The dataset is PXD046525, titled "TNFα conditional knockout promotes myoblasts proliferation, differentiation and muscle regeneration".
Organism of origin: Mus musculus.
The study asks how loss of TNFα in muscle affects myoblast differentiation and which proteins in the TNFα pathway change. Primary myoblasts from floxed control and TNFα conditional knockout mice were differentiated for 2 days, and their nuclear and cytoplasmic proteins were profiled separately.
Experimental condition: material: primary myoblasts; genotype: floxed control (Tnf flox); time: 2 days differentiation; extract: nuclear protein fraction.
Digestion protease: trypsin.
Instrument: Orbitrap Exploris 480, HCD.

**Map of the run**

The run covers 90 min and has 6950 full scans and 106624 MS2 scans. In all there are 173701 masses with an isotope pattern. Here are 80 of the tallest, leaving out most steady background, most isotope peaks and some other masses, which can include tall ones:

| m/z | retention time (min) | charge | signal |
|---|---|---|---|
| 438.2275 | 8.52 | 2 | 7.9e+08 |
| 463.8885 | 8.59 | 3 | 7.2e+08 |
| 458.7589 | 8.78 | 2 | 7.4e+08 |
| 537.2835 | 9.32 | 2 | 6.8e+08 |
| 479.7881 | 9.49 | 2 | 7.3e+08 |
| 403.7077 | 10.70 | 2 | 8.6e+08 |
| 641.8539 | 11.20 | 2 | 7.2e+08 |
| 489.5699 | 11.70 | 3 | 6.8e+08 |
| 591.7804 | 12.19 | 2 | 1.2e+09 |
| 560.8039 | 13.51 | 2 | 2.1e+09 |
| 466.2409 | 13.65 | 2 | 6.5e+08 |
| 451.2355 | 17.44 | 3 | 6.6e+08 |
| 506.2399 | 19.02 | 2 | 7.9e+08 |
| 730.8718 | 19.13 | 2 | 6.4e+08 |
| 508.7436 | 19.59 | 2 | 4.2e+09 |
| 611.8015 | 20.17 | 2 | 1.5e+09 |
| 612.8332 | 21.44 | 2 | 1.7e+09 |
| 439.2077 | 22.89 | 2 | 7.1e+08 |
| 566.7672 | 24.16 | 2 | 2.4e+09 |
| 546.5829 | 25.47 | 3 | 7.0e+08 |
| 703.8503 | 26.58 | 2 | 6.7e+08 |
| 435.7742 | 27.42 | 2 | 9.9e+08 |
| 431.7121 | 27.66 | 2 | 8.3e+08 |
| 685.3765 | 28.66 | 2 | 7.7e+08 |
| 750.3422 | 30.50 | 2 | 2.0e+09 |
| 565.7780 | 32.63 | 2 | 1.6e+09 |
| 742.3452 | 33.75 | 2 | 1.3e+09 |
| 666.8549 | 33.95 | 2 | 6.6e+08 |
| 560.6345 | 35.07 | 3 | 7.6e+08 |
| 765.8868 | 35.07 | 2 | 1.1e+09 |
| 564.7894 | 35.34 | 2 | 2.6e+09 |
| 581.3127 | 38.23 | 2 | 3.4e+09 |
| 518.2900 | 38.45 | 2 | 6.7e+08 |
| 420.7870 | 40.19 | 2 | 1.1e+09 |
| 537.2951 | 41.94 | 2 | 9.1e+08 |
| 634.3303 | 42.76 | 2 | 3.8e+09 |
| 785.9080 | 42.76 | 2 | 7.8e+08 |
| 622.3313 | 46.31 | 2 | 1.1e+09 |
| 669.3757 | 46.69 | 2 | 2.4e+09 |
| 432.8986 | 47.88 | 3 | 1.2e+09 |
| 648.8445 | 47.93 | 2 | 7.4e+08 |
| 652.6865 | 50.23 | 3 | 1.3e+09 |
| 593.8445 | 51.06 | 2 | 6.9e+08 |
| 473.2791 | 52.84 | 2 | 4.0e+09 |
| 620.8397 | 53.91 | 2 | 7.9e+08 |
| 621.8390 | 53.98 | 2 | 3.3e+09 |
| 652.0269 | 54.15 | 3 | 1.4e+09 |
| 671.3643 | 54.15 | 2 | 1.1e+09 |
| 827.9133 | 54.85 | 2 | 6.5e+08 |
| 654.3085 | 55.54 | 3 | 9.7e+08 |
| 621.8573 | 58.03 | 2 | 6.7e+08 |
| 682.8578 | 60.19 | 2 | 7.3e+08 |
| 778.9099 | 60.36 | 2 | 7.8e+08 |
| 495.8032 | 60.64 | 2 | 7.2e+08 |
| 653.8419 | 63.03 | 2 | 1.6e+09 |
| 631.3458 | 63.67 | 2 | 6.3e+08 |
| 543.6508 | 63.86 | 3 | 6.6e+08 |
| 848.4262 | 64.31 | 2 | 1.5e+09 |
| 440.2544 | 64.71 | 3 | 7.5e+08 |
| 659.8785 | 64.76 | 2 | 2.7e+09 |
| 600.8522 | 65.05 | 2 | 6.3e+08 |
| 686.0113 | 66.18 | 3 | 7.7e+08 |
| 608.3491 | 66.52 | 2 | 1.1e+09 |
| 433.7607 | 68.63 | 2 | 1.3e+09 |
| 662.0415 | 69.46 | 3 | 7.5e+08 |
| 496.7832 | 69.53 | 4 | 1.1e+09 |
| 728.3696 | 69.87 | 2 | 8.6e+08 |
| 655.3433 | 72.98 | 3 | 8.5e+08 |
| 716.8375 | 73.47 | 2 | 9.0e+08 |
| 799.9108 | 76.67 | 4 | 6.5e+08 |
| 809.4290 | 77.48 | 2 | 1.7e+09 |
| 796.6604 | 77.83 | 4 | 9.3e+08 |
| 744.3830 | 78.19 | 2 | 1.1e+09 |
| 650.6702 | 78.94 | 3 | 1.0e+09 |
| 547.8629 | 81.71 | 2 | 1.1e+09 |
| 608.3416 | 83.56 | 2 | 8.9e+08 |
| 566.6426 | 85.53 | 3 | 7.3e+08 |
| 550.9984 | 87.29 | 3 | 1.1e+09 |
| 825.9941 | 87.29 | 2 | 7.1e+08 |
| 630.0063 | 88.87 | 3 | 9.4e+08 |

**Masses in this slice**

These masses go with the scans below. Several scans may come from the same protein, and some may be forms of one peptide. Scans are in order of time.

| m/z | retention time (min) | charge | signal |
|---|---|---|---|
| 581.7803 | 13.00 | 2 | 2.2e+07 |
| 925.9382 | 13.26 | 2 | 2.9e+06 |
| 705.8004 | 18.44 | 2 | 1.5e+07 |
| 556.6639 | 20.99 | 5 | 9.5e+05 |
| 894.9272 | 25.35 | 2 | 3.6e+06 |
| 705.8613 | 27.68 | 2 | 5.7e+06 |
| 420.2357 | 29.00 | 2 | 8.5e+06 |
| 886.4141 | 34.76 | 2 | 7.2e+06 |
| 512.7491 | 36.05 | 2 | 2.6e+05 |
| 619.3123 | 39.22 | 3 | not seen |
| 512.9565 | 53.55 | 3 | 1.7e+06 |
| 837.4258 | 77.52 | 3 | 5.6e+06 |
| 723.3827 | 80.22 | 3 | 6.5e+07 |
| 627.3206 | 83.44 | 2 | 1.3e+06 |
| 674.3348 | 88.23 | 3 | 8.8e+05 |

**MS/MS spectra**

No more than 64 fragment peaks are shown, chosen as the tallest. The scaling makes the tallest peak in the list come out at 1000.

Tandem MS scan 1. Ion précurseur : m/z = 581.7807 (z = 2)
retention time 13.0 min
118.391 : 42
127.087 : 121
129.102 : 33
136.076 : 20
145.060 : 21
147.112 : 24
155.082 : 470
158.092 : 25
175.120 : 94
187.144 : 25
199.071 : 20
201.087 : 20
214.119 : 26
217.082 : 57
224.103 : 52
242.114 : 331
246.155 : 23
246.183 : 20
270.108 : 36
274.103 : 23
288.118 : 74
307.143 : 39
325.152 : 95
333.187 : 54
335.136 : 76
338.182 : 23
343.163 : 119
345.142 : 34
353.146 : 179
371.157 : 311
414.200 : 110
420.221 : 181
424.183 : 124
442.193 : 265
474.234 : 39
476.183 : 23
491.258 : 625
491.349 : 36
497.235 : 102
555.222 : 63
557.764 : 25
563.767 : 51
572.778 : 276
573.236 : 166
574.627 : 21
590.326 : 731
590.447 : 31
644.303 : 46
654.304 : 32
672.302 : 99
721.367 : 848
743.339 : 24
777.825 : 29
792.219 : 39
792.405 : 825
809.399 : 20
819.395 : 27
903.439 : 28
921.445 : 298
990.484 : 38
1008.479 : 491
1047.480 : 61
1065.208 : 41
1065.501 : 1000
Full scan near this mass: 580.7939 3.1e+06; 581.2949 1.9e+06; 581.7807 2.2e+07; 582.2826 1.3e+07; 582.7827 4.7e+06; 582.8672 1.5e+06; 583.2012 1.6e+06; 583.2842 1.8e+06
Top hit: PGSEAMVASSAR, probability 99%
Ions assigned:
ion	m/z
y1	175.12
y2	246.16
y3	333.19
y4	420.22
y5	491.26
y6	590.33
y7	721.37
y8	792.41
y9	921.45
y10	1008.48
y11	1065.50
b2	155.08
b3	242.11
b4	371.16
b5	442.19
b6	573.24
b7	672.30
b8	743.34
y1-NH3	158.09
y5-NH3	474.23
y9-H2O	903.44
y11-H2O	1047.48
b3-H2O	224.10
b4-H2O	353.15
b5-H2O	424.18
b6-H2O	555.22
a2	127.09
a3	214.12
a4	343.16
a5	414.20
p-H2O(2+)	572.78
internal GS	145.06
internal SE-H2O	199.07
internal EA	201.09
internal SE	217.08
internal SEA-H2O	270.11
internal GSE	274.10
internal SEA	288.12
internal GSEA	345.14

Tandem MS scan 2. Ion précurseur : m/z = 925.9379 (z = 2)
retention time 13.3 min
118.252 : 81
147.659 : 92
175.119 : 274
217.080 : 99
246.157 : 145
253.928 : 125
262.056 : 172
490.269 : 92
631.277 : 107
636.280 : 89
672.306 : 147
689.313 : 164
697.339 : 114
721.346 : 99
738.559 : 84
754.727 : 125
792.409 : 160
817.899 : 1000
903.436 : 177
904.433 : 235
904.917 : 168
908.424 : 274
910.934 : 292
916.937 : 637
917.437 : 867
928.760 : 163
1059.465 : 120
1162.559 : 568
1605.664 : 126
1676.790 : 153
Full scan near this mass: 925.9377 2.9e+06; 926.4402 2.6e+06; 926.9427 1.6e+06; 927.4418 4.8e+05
Compared with scan 1, this peptide measures about 688.31 Da heavier. Shared peaks include that scan's y1, y2 and y8. Shifted by that mass: scan 1's b4 to 1059.47 (b11 here).
Top hit: SEGTSARPGSEAMVASSAR, probability 90%
Ions assigned:
ion	m/z
y1	175.12
y2	246.16
y8	792.41
y12	1162.56
y17(2+)	817.90
b2	217.08
b7	689.31
b11	1059.47
b13(2+)	631.28
y9-H2O	903.44
y9-NH3	904.43
b7-NH3	672.31
p-H2O(2+)	916.94
p-NH3(2+)	917.44

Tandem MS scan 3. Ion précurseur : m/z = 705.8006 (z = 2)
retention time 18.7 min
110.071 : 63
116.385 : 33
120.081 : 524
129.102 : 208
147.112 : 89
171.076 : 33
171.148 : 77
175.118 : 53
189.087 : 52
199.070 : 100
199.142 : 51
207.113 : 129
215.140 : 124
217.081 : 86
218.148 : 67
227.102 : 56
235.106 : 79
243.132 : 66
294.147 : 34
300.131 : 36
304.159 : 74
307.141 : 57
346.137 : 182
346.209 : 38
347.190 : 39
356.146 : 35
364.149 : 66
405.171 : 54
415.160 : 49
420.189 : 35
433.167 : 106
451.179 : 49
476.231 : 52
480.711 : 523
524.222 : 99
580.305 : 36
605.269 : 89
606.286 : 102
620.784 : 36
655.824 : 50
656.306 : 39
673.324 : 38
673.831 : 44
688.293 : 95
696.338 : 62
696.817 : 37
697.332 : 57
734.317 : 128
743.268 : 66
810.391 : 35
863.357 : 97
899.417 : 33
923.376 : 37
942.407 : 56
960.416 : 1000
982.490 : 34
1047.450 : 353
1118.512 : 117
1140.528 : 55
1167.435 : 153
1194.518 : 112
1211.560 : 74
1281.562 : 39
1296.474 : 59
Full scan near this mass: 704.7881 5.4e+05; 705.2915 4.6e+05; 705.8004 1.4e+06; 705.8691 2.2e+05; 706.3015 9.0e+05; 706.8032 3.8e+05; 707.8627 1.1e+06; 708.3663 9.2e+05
Top hit: ESFSPEEEEEAK, probability 99%
Ions assigned:
ion	m/z
y1	147.11
y2	218.15
y3	347.19
y4	476.23
y5	605.27
y6	734.32
y7	863.36
y8	960.42
y8(2+)	480.71
y9	1047.45
y9(2+)	524.22
y10	1194.52
y11	1281.56
b2	217.08
b3	364.15
b4	451.18
y1-H2O	129.10
y8-H2O	942.41
b2-H2O	199.07
b3-H2O	346.14
b4-H2O	433.17
a2	189.09
internal SF-CO	207.11
internal PE	227.10
internal SF	235.11
internal PEE	356.15
internal PEEEEE	743.27
imm(F)	120.08

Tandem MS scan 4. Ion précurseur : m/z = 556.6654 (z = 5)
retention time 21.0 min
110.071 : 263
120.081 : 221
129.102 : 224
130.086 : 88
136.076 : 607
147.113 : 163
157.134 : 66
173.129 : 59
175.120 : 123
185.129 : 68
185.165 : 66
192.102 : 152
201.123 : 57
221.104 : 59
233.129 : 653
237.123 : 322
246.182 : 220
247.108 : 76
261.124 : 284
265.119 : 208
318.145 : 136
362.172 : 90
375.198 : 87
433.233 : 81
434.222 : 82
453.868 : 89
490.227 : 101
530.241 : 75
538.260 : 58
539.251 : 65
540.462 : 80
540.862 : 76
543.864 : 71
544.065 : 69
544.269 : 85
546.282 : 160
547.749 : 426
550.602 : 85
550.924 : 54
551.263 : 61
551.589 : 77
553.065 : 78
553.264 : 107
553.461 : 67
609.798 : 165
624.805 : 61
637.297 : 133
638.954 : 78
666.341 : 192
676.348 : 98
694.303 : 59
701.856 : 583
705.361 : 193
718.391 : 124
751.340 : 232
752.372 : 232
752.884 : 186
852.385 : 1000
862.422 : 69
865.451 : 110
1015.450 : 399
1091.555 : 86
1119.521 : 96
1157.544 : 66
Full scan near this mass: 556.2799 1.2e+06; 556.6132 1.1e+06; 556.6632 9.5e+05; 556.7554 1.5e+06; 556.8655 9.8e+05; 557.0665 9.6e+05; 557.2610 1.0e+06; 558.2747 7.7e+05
Top hit: M(+15.99)HSSTVEHSHTHLSTPEFGTHLYK, probability 90%
Ions assigned:
ion	m/z
y1	147.11
y6	718.39
y7	865.45
y7(2+)	433.23
y9	1091.56
y9(2+)	546.28
b12(2+)	694.30
b17(3+)	638.95
y1-H2O	129.10
y1-NH3	130.09
b2-CH4SO	221.10
p-CH4SO(5+)	543.86
p-H2O(5+)	553.07
p-NH3(5+)	553.26
imm(H)	110.07
imm(F)	120.08
imm(Y)	136.08
p-CH4SO(5+) M+1	544.07
p-CH4SO(5+) M+2	544.27
p-NH3(5+) M+1	553.46

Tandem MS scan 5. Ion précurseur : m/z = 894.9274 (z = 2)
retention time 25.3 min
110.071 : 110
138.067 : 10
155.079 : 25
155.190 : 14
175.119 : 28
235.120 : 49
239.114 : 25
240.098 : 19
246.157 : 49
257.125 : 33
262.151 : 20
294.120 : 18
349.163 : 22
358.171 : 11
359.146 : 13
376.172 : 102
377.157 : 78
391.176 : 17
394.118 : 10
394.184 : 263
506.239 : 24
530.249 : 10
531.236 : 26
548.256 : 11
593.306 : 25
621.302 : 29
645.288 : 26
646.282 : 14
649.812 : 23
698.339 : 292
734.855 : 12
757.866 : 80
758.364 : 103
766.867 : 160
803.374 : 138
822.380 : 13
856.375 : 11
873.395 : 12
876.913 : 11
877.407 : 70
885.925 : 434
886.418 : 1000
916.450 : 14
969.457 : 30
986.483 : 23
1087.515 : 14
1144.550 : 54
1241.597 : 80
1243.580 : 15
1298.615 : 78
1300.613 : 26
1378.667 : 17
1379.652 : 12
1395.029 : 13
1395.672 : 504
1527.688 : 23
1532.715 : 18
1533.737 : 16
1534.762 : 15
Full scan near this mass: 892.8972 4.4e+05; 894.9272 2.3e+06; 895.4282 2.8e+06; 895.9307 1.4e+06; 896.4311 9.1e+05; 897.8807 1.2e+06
Top hit: QQHPGPGGNIPAEMEAR, probability 99%
Ions assigned:
ion	m/z
y1	175.12
y2	246.16
y4	506.24
y7	803.37
y8	916.45
y10	1087.52
y11	1144.55
y12	1241.60
y12(2+)	621.30
y13	1298.62
y13(2+)	649.81
y14	1395.67
y14(2+)	698.34
y15	1532.72
y15(2+)	766.87
b2	257.13
b3	394.18
b5	548.26
b9	873.40
b10	986.48
y3-NH3	358.17
y15-H2O(2+)	757.87
y15-NH3(2+)	758.36
y16-NH3(2+)	822.38
b2-H2O	239.11
b2-NH3	240.10
b3-H2O	376.17
b3-NH3	377.16
b5-H2O	530.25
b5-NH3	531.24
b9-NH3	856.38
b10-NH3	969.46
p-H2O(2+)	885.93
p-NH3(2+)	886.42
internal HP	235.12
imm(H)	110.07

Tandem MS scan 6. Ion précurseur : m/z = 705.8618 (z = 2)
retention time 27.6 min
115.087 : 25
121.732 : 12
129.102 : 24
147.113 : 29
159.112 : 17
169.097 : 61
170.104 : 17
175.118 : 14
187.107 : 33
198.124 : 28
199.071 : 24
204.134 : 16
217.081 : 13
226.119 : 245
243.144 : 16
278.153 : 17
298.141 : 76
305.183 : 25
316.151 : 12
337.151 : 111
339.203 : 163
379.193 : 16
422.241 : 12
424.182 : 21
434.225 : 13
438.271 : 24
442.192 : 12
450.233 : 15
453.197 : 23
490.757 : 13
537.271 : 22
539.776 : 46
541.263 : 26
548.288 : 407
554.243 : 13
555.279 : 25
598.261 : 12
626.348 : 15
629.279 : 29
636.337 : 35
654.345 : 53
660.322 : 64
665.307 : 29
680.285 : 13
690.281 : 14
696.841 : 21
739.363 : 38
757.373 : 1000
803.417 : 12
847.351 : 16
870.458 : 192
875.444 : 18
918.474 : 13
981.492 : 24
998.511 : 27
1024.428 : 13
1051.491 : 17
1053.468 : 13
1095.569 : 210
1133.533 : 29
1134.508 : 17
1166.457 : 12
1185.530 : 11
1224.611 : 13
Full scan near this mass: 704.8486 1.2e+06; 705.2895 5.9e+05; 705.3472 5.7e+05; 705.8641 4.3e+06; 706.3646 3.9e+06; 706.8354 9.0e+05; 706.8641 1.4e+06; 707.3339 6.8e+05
Top hit: VSEPQLPPEETGK, probability 99%
Ions assigned:
ion	m/z
y1	147.11
y2	204.13
y3	305.18
y4	434.23
y6	660.32
y7	757.37
y7(2+)	379.19
y8	870.46
y9	998.51
y10	1095.57
y10(2+)	548.29
y11	1224.61
b2	187.11
b3	316.15
b5	541.26
b6	654.35
y1-H2O	129.10
y7-H2O	739.36
y9-NH3	981.49
y9-H2O(2+)	490.76
y10-NH3(2+)	539.78
b2-H2O	169.10
b3-H2O	298.14
b6-H2O	636.34
a2	159.11
a6	626.35
internal PQ-CO	198.12
internal SE-H2O	199.07
internal SE	217.08
internal PQ	226.12
internal PQL	339.20
internal SEPQ	442.19
internal PPEE	453.20
internal PPEET	554.24

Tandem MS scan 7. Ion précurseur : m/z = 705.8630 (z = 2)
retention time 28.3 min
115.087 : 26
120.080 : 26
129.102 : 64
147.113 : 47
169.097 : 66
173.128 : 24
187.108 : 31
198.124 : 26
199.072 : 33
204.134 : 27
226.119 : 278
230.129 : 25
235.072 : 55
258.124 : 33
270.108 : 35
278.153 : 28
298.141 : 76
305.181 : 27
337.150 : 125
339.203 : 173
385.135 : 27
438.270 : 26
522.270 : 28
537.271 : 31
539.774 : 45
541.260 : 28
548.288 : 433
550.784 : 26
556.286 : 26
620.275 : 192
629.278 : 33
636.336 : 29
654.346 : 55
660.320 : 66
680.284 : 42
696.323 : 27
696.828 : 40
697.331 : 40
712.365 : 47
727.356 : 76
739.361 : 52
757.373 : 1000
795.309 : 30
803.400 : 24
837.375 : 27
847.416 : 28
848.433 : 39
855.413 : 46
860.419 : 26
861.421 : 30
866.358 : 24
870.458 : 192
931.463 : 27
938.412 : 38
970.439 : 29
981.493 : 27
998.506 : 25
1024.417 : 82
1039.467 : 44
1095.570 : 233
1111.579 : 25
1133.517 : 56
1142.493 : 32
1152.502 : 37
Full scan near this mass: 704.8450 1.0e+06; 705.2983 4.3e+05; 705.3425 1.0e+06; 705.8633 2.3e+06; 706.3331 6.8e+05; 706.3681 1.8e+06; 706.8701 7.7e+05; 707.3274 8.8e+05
Same precursor as scan 6. Shared peaks include that scan's y2, y3, y6, y7, y8, y9, y10 and y10(2+).
Top hit: VSEPQLPPEETGK, probability 99%
Ions assigned:
ion	m/z
y1	147.11
y2	204.13
y3	305.18
y6	660.32
y7	757.37
y8	870.46
y9	998.51
y10	1095.57
y10(2+)	548.29
b2	187.11
b5	541.26
b6	654.35
y1-H2O	129.10
y7-H2O	739.36
y9-NH3	981.49
y10-NH3(2+)	539.77
b2-H2O	169.10
b3-H2O	298.14
b6-H2O	636.34
internal PQ-CO	198.12
internal PQ	226.12
internal PQL	339.20

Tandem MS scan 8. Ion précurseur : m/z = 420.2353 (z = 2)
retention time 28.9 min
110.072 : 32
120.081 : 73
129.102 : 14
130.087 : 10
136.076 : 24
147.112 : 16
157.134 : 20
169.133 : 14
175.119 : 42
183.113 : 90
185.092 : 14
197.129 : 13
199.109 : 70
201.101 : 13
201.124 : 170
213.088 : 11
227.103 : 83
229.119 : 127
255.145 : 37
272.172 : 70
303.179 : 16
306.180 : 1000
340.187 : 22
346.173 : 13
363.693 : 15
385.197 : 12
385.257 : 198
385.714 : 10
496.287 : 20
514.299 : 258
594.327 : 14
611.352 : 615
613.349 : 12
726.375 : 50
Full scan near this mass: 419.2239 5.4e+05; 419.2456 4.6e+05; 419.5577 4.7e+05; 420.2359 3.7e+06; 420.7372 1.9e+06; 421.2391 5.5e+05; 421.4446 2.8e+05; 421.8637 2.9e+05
Top hit: LDPELPR, probability 99%
Ions assigned:
ion	m/z
y1	175.12
y2	272.17
y3	385.26
y4	514.30
y5	611.35
y5(2+)	306.18
y6	726.38
y6(2+)	363.69
b2	229.12
y2-NH3	255.15
y4-H2O	496.29
y5-NH3	594.33
a2	201.12
internal DP-CO	185.09
internal PE-CO	199.11
internal DP	213.09
internal PE	227.10
internal PEL	340.19

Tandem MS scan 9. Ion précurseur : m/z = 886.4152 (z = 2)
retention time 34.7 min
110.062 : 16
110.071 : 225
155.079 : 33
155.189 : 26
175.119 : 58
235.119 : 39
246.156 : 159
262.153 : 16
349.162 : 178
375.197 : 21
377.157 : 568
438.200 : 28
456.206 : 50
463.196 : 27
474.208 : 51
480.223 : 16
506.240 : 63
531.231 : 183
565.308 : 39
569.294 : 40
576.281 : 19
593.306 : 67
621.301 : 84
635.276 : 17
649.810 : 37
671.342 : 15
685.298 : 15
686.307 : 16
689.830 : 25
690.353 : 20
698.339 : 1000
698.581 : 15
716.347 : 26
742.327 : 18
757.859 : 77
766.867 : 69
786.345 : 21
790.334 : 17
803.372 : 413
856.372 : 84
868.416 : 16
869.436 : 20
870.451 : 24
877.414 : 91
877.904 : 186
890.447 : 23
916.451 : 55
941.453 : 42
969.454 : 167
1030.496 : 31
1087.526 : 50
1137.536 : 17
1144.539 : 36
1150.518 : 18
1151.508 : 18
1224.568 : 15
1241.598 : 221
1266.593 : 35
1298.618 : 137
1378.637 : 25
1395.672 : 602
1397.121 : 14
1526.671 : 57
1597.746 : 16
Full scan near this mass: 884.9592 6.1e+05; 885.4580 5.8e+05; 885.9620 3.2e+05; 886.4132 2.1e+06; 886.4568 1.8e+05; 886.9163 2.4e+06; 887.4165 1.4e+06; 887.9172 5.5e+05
Against scan 5, this peptide measures about 17.02 Da lighter. The peaks in common include that scan's y11, y12, y12(2+), y13, y13(2+), y14, y14(2+) and y15(2+). Moved by the same mass: that scan's b3 to 377.16, b5 to 531.23, b9 to 856.37, b10 to 969.45.
Top hit: (-17.03)-QQHPGPGGNIPAEMEAR, probability 99%
Ions assigned:
ion	m/z
y1	175.12
y2	246.16
y3	375.20
y4	506.24
y5	635.28
y7	803.37
y8	916.45
y9	1030.50
y10	1087.53
y11	1144.54
y12	1241.60
y12(2+)	621.30
y13	1298.62
y13(2+)	649.81
y14	1395.67
y14(2+)	698.34
y15(2+)	766.87
b3	377.16
b4	474.21
b5	531.23
b7	685.30
b8	742.33
b9	856.37
b10	969.45
b12	1137.54
b13	1266.59
b15	1526.67
y7-NH3	786.35
y12-NH3	1224.57
y14-NH3	1378.64
y14-NH3(2+)	689.83
y15-H2O(2+)	757.86
a3	349.16
a10	941.45
p-H2O(2+)	877.41
p-NH3(2+)	877.90
internal HP	235.12
internal PGPGGN	480.22
imm(H)	110.07

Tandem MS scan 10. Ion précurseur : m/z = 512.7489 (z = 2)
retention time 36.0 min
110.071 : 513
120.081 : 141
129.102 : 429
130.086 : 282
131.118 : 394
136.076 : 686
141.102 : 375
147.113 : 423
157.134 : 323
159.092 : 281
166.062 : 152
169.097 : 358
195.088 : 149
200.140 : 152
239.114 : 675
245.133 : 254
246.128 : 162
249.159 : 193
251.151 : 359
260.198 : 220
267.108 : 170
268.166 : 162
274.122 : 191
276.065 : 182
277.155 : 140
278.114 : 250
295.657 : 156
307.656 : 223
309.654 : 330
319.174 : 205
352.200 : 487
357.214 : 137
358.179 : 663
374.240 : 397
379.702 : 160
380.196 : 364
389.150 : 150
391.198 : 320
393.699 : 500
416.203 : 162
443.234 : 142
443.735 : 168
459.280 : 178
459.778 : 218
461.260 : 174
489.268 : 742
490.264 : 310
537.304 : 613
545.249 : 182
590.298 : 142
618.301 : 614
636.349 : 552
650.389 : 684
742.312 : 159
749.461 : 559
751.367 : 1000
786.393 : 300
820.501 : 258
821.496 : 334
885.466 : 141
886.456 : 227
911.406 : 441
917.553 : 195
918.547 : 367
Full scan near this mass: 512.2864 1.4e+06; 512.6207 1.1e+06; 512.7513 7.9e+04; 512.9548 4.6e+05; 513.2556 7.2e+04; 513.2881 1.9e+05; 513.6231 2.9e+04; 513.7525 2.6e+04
Top hit: LC(+57.02)DFGISGR, probability 90%
Ions assigned:
ion	m/z
y3	319.17
y6	636.35
y7	751.37
y8	911.41
b2	274.12
b3	389.15
a2	246.13
imm(F)	120.08

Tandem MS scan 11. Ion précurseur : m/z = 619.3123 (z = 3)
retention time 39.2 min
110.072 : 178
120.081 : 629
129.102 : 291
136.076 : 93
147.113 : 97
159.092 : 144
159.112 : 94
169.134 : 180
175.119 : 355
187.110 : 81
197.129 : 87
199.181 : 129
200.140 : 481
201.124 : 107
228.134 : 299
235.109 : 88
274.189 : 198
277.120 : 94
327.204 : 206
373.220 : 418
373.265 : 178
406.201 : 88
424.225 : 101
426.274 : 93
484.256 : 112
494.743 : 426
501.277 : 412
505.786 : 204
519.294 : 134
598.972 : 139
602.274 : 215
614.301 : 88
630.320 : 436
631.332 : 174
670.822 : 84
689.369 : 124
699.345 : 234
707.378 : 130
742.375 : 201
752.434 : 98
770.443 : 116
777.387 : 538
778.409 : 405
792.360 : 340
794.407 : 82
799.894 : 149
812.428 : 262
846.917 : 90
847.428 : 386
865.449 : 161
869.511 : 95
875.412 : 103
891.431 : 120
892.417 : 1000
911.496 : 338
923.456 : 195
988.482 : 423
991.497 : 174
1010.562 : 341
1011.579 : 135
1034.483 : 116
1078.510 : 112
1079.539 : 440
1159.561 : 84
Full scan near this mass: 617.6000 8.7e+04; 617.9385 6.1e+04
Top hit: KYGGISTASVDFEQPTR, probability 99%
Ions assigned:
ion	m/z
y1	175.12
y3	373.22
y3(2+)	187.11
y4	501.28
y5	630.32
y6	777.39
y7	892.42
y8	991.50
y9	1078.51
b4	406.20
b5	519.29
b7	707.38
b8	778.41
b9	865.45
b11	1079.54
y4-NH3	484.26
b7-H2O	689.37
b9-H2O	847.43
b9-H2O(2+)	424.23
internal IS	201.12
internal GGI	228.13
internal FE	277.12
imm(F)	120.08
imm(Y)	136.08

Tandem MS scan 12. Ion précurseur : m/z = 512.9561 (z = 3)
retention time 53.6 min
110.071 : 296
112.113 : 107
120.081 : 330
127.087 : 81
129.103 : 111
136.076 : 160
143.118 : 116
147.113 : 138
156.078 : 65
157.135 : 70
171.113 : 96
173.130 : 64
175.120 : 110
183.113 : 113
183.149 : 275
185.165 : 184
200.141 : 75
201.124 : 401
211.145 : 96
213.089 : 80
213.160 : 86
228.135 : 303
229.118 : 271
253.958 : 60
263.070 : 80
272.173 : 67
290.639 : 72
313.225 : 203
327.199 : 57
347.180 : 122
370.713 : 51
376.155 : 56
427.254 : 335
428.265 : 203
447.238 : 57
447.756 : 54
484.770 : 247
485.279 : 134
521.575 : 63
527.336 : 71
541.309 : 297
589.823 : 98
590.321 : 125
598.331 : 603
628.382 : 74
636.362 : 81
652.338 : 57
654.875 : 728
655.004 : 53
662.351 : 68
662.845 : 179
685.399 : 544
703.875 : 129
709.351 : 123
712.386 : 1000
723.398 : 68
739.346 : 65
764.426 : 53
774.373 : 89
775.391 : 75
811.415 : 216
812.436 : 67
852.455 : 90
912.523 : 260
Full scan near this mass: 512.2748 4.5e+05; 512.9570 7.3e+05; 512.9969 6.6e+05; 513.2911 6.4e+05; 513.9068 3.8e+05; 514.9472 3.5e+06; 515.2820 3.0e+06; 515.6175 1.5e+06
Top hit: IDLNLDISPQRPR, probability 99%
Ions assigned:
ion	m/z
y1	175.12
y2	272.17
y5(2+)	327.20
y6(2+)	370.71
y7(2+)	427.25
y8(2+)	484.77
y9(2+)	541.31
y10(2+)	598.33
y11(2+)	654.88
y12(2+)	712.39
b2	229.12
y5-NH3	636.36
y6-NH3	723.40
y10-NH3(2+)	589.82
y12-NH3(2+)	703.88
a2	201.12
internal LN-CO	200.14
internal LN	228.14
y10-NH3(2+) M+1	590.32

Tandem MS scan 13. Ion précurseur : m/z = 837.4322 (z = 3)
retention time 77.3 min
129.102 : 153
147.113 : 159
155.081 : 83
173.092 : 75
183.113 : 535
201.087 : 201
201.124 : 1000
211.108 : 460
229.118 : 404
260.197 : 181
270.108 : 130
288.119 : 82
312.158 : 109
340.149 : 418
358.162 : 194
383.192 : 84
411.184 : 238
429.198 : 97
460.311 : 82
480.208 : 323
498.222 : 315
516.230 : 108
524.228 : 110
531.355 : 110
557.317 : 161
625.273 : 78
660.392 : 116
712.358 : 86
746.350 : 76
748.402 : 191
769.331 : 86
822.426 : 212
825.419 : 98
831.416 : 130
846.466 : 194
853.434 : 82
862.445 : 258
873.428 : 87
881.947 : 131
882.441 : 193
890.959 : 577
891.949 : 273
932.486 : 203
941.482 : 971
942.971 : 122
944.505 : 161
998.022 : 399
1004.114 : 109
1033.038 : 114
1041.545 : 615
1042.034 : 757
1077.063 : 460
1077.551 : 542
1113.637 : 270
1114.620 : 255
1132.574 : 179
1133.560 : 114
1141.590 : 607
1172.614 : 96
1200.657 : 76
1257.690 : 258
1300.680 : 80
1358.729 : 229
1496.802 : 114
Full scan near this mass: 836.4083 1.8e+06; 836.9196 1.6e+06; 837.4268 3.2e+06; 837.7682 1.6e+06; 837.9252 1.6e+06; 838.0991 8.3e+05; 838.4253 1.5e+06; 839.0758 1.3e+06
Top hit: EVEASITGPMHTGSPGLWEASILK, probability 90%
Ions assigned:
ion	m/z
y1	147.11
y2	260.20
y4	460.31
y5	531.36
y6	660.39
y7	846.47
y10	1113.64
y10(2+)	557.32
y11	1200.66
y12	1257.69
y13	1358.73
y14(2+)	748.40
y16(2+)	862.45
y17(2+)	890.96
y18(2+)	941.48
y19(2+)	998.02
y20(2+)	1041.55
y21(2+)	1077.06
y22(2+)	1141.59
b2	229.12
b3	358.16
b4	429.20
b5	516.23
y1-H2O	129.10
y16-H2O(2+)	853.43
y17-H2O(2+)	881.95
y17-NH3(2+)	882.44
y18-H2O(2+)	932.49
y20-NH3(2+)	1033.04
y22-H2O(2+)	1132.57
b2-H2O	211.11
b3-H2O	340.15
b4-H2O	411.18
b5-H2O	498.22
b7-H2O	712.36
a2	201.12
p-H2O(3+)	831.42
internal GP	155.08
internal EA-CO	173.09
internal EA	201.09
internal EAS-H2O	270.11
internal EAS	288.12
internal PMHTG	524.23

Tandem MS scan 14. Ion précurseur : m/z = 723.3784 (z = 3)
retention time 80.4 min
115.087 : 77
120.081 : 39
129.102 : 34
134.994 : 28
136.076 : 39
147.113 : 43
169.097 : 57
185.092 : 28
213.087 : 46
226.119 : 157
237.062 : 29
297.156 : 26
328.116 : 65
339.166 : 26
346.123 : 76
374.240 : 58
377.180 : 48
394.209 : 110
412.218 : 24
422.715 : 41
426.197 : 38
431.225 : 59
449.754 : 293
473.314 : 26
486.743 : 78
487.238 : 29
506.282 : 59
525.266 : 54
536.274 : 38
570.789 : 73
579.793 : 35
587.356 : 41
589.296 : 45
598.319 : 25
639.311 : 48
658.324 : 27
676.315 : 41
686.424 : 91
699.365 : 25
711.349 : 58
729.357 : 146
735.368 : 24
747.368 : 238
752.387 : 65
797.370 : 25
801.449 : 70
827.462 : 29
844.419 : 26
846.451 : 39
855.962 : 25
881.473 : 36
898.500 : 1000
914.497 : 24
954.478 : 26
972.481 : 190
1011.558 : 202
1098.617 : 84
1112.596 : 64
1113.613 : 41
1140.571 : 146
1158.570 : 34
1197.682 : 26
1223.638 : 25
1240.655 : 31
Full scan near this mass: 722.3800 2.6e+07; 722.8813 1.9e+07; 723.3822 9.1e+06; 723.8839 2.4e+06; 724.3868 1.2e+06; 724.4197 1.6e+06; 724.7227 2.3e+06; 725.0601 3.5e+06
Top hit: ESEIPASTIQTPSYGFSLLK, probability 90%
Ions assigned:
ion	m/z
y1	147.11
y7	827.46
y8	914.50
y9	1011.56
y9(2+)	506.28
y10	1112.60
y11	1240.66
b3	346.12
y1-H2O	129.10
y11-NH3	1223.64
y16-H2O(2+)	846.45
b3-H2O	328.12
b8-H2O	797.37
imm(F)	120.08
imm(Y)	136.08

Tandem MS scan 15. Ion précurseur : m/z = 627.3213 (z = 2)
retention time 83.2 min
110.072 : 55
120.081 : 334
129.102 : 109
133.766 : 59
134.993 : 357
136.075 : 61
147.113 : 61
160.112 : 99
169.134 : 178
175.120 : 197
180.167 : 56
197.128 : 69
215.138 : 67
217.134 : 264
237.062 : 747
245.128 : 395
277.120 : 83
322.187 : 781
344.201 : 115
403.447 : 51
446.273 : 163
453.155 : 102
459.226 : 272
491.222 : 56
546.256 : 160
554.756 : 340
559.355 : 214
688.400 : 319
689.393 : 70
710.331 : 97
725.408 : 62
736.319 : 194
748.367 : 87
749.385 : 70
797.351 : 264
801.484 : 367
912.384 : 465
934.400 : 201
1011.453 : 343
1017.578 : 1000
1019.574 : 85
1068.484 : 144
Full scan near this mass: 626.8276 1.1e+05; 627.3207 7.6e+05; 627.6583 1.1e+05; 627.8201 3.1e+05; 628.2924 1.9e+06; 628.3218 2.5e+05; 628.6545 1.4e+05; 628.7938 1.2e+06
Top hit: unknown

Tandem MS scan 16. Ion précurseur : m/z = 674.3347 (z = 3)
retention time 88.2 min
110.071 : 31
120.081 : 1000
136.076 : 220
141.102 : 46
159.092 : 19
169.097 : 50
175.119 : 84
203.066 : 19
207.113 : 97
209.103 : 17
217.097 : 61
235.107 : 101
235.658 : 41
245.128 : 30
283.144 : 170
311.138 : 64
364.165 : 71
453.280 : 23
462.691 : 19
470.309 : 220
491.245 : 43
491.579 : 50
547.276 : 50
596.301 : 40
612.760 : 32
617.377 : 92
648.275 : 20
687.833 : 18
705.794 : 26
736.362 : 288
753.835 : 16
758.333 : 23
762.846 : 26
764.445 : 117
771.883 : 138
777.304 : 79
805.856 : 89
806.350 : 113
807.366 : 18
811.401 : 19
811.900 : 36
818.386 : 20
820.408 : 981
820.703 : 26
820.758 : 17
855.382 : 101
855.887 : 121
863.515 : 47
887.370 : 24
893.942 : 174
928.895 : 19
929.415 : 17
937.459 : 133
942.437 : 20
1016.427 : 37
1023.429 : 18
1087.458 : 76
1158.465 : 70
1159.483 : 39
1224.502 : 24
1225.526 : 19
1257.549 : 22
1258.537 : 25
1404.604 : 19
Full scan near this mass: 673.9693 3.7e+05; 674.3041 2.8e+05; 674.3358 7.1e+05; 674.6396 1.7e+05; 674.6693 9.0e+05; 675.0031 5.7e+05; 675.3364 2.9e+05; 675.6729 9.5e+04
Top hit: FSFPAPSSEADVFFPVVR with a sodium ion in place of a proton (+21.982 Da) (unlocalised), probability 90%
Ions assigned:
ion	m/z
y1	175.12
y4	470.31
y4(2+)	235.66
y5	617.38
y6	764.45
y7	863.52
y12(2+)	687.83
y13(2+)	736.36
y14(2+)	771.88
y15(2+)	820.41
y15(3+)	547.28
y16(2+)	893.94
y16(3+)	596.30
y17(2+)	937.46
b2	235.11
b11	1158.47
b12	1257.55
b13	1404.60
y4-NH3	453.28
y15-H2O(2+)	811.40
y15-NH3(2+)	811.90
b2-H2O	217.10
b3-H2O	364.17
a2	207.11
internal PA-CO	141.10
internal PA	169.10
internal FP	245.13
imm(F)	120.08

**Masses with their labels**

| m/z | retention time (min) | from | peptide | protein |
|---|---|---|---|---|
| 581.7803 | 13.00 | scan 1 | PGSEAMVASSAR | Ahnak2 |
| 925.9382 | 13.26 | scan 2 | SEGTSARPGSEAMVASSAR | Ahnak2 |
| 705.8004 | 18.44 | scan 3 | ESFSPEEEEEAK | Ahnak2 |
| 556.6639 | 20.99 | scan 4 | M(+15.99)HSSTVEHSHTHLSTPEFGTHLYK | Ahnak2 |
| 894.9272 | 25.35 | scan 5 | QQHPGPGGNIPAEMEAR | Ahnak2 |
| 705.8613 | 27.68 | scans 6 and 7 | VSEPQLPPEETGK | Ahnak2 |
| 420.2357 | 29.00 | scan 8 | LDPELPR | Ahnak2 |
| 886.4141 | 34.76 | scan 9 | (-17.03)-QQHPGPGGNIPAEMEAR | Ahnak2 |
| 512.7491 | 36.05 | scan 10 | LC(+57.02)DFGISGR | Map2k7 |
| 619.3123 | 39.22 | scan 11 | KYGGISTASVDFEQPTR | Rbm10 |
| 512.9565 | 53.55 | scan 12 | IDLNLDISPQRPR | Map2k7 |
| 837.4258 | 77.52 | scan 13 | EVEASITGPMHTGSPGLWEASILK | Ahnak2 |
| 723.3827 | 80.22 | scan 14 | ESEIPASTIQTPSYGFSLLK | Ahnak2 |
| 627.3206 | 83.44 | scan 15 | not assigned | - |
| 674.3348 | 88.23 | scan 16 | FSFPAPSSEADVFFPVVR with a sodium ion in place of a proton (+21.982 Da) (unlocalised) | Ahnak2 |

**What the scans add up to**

- Scans 1, 2, 3, 4, 5, 6, 7, 8, 9, 13, 14 and 16: 10 peptides of AHNAK nucleoprotein 2 (Ahnak2, A0A7N9VR94). These scans cover residues 3014-3037, 3045-3074, 3125-3166, 3231-3250, 3393-3399 and 3448-3478 of its 3501 residues.
- Scans 10 and 12: 2 peptides of Dual specificity mitogen-activated protein kinase kinase 7 (Map2k7, Q8CE90). These scans cover residues 28-40 and 275-283 of its 535 residues.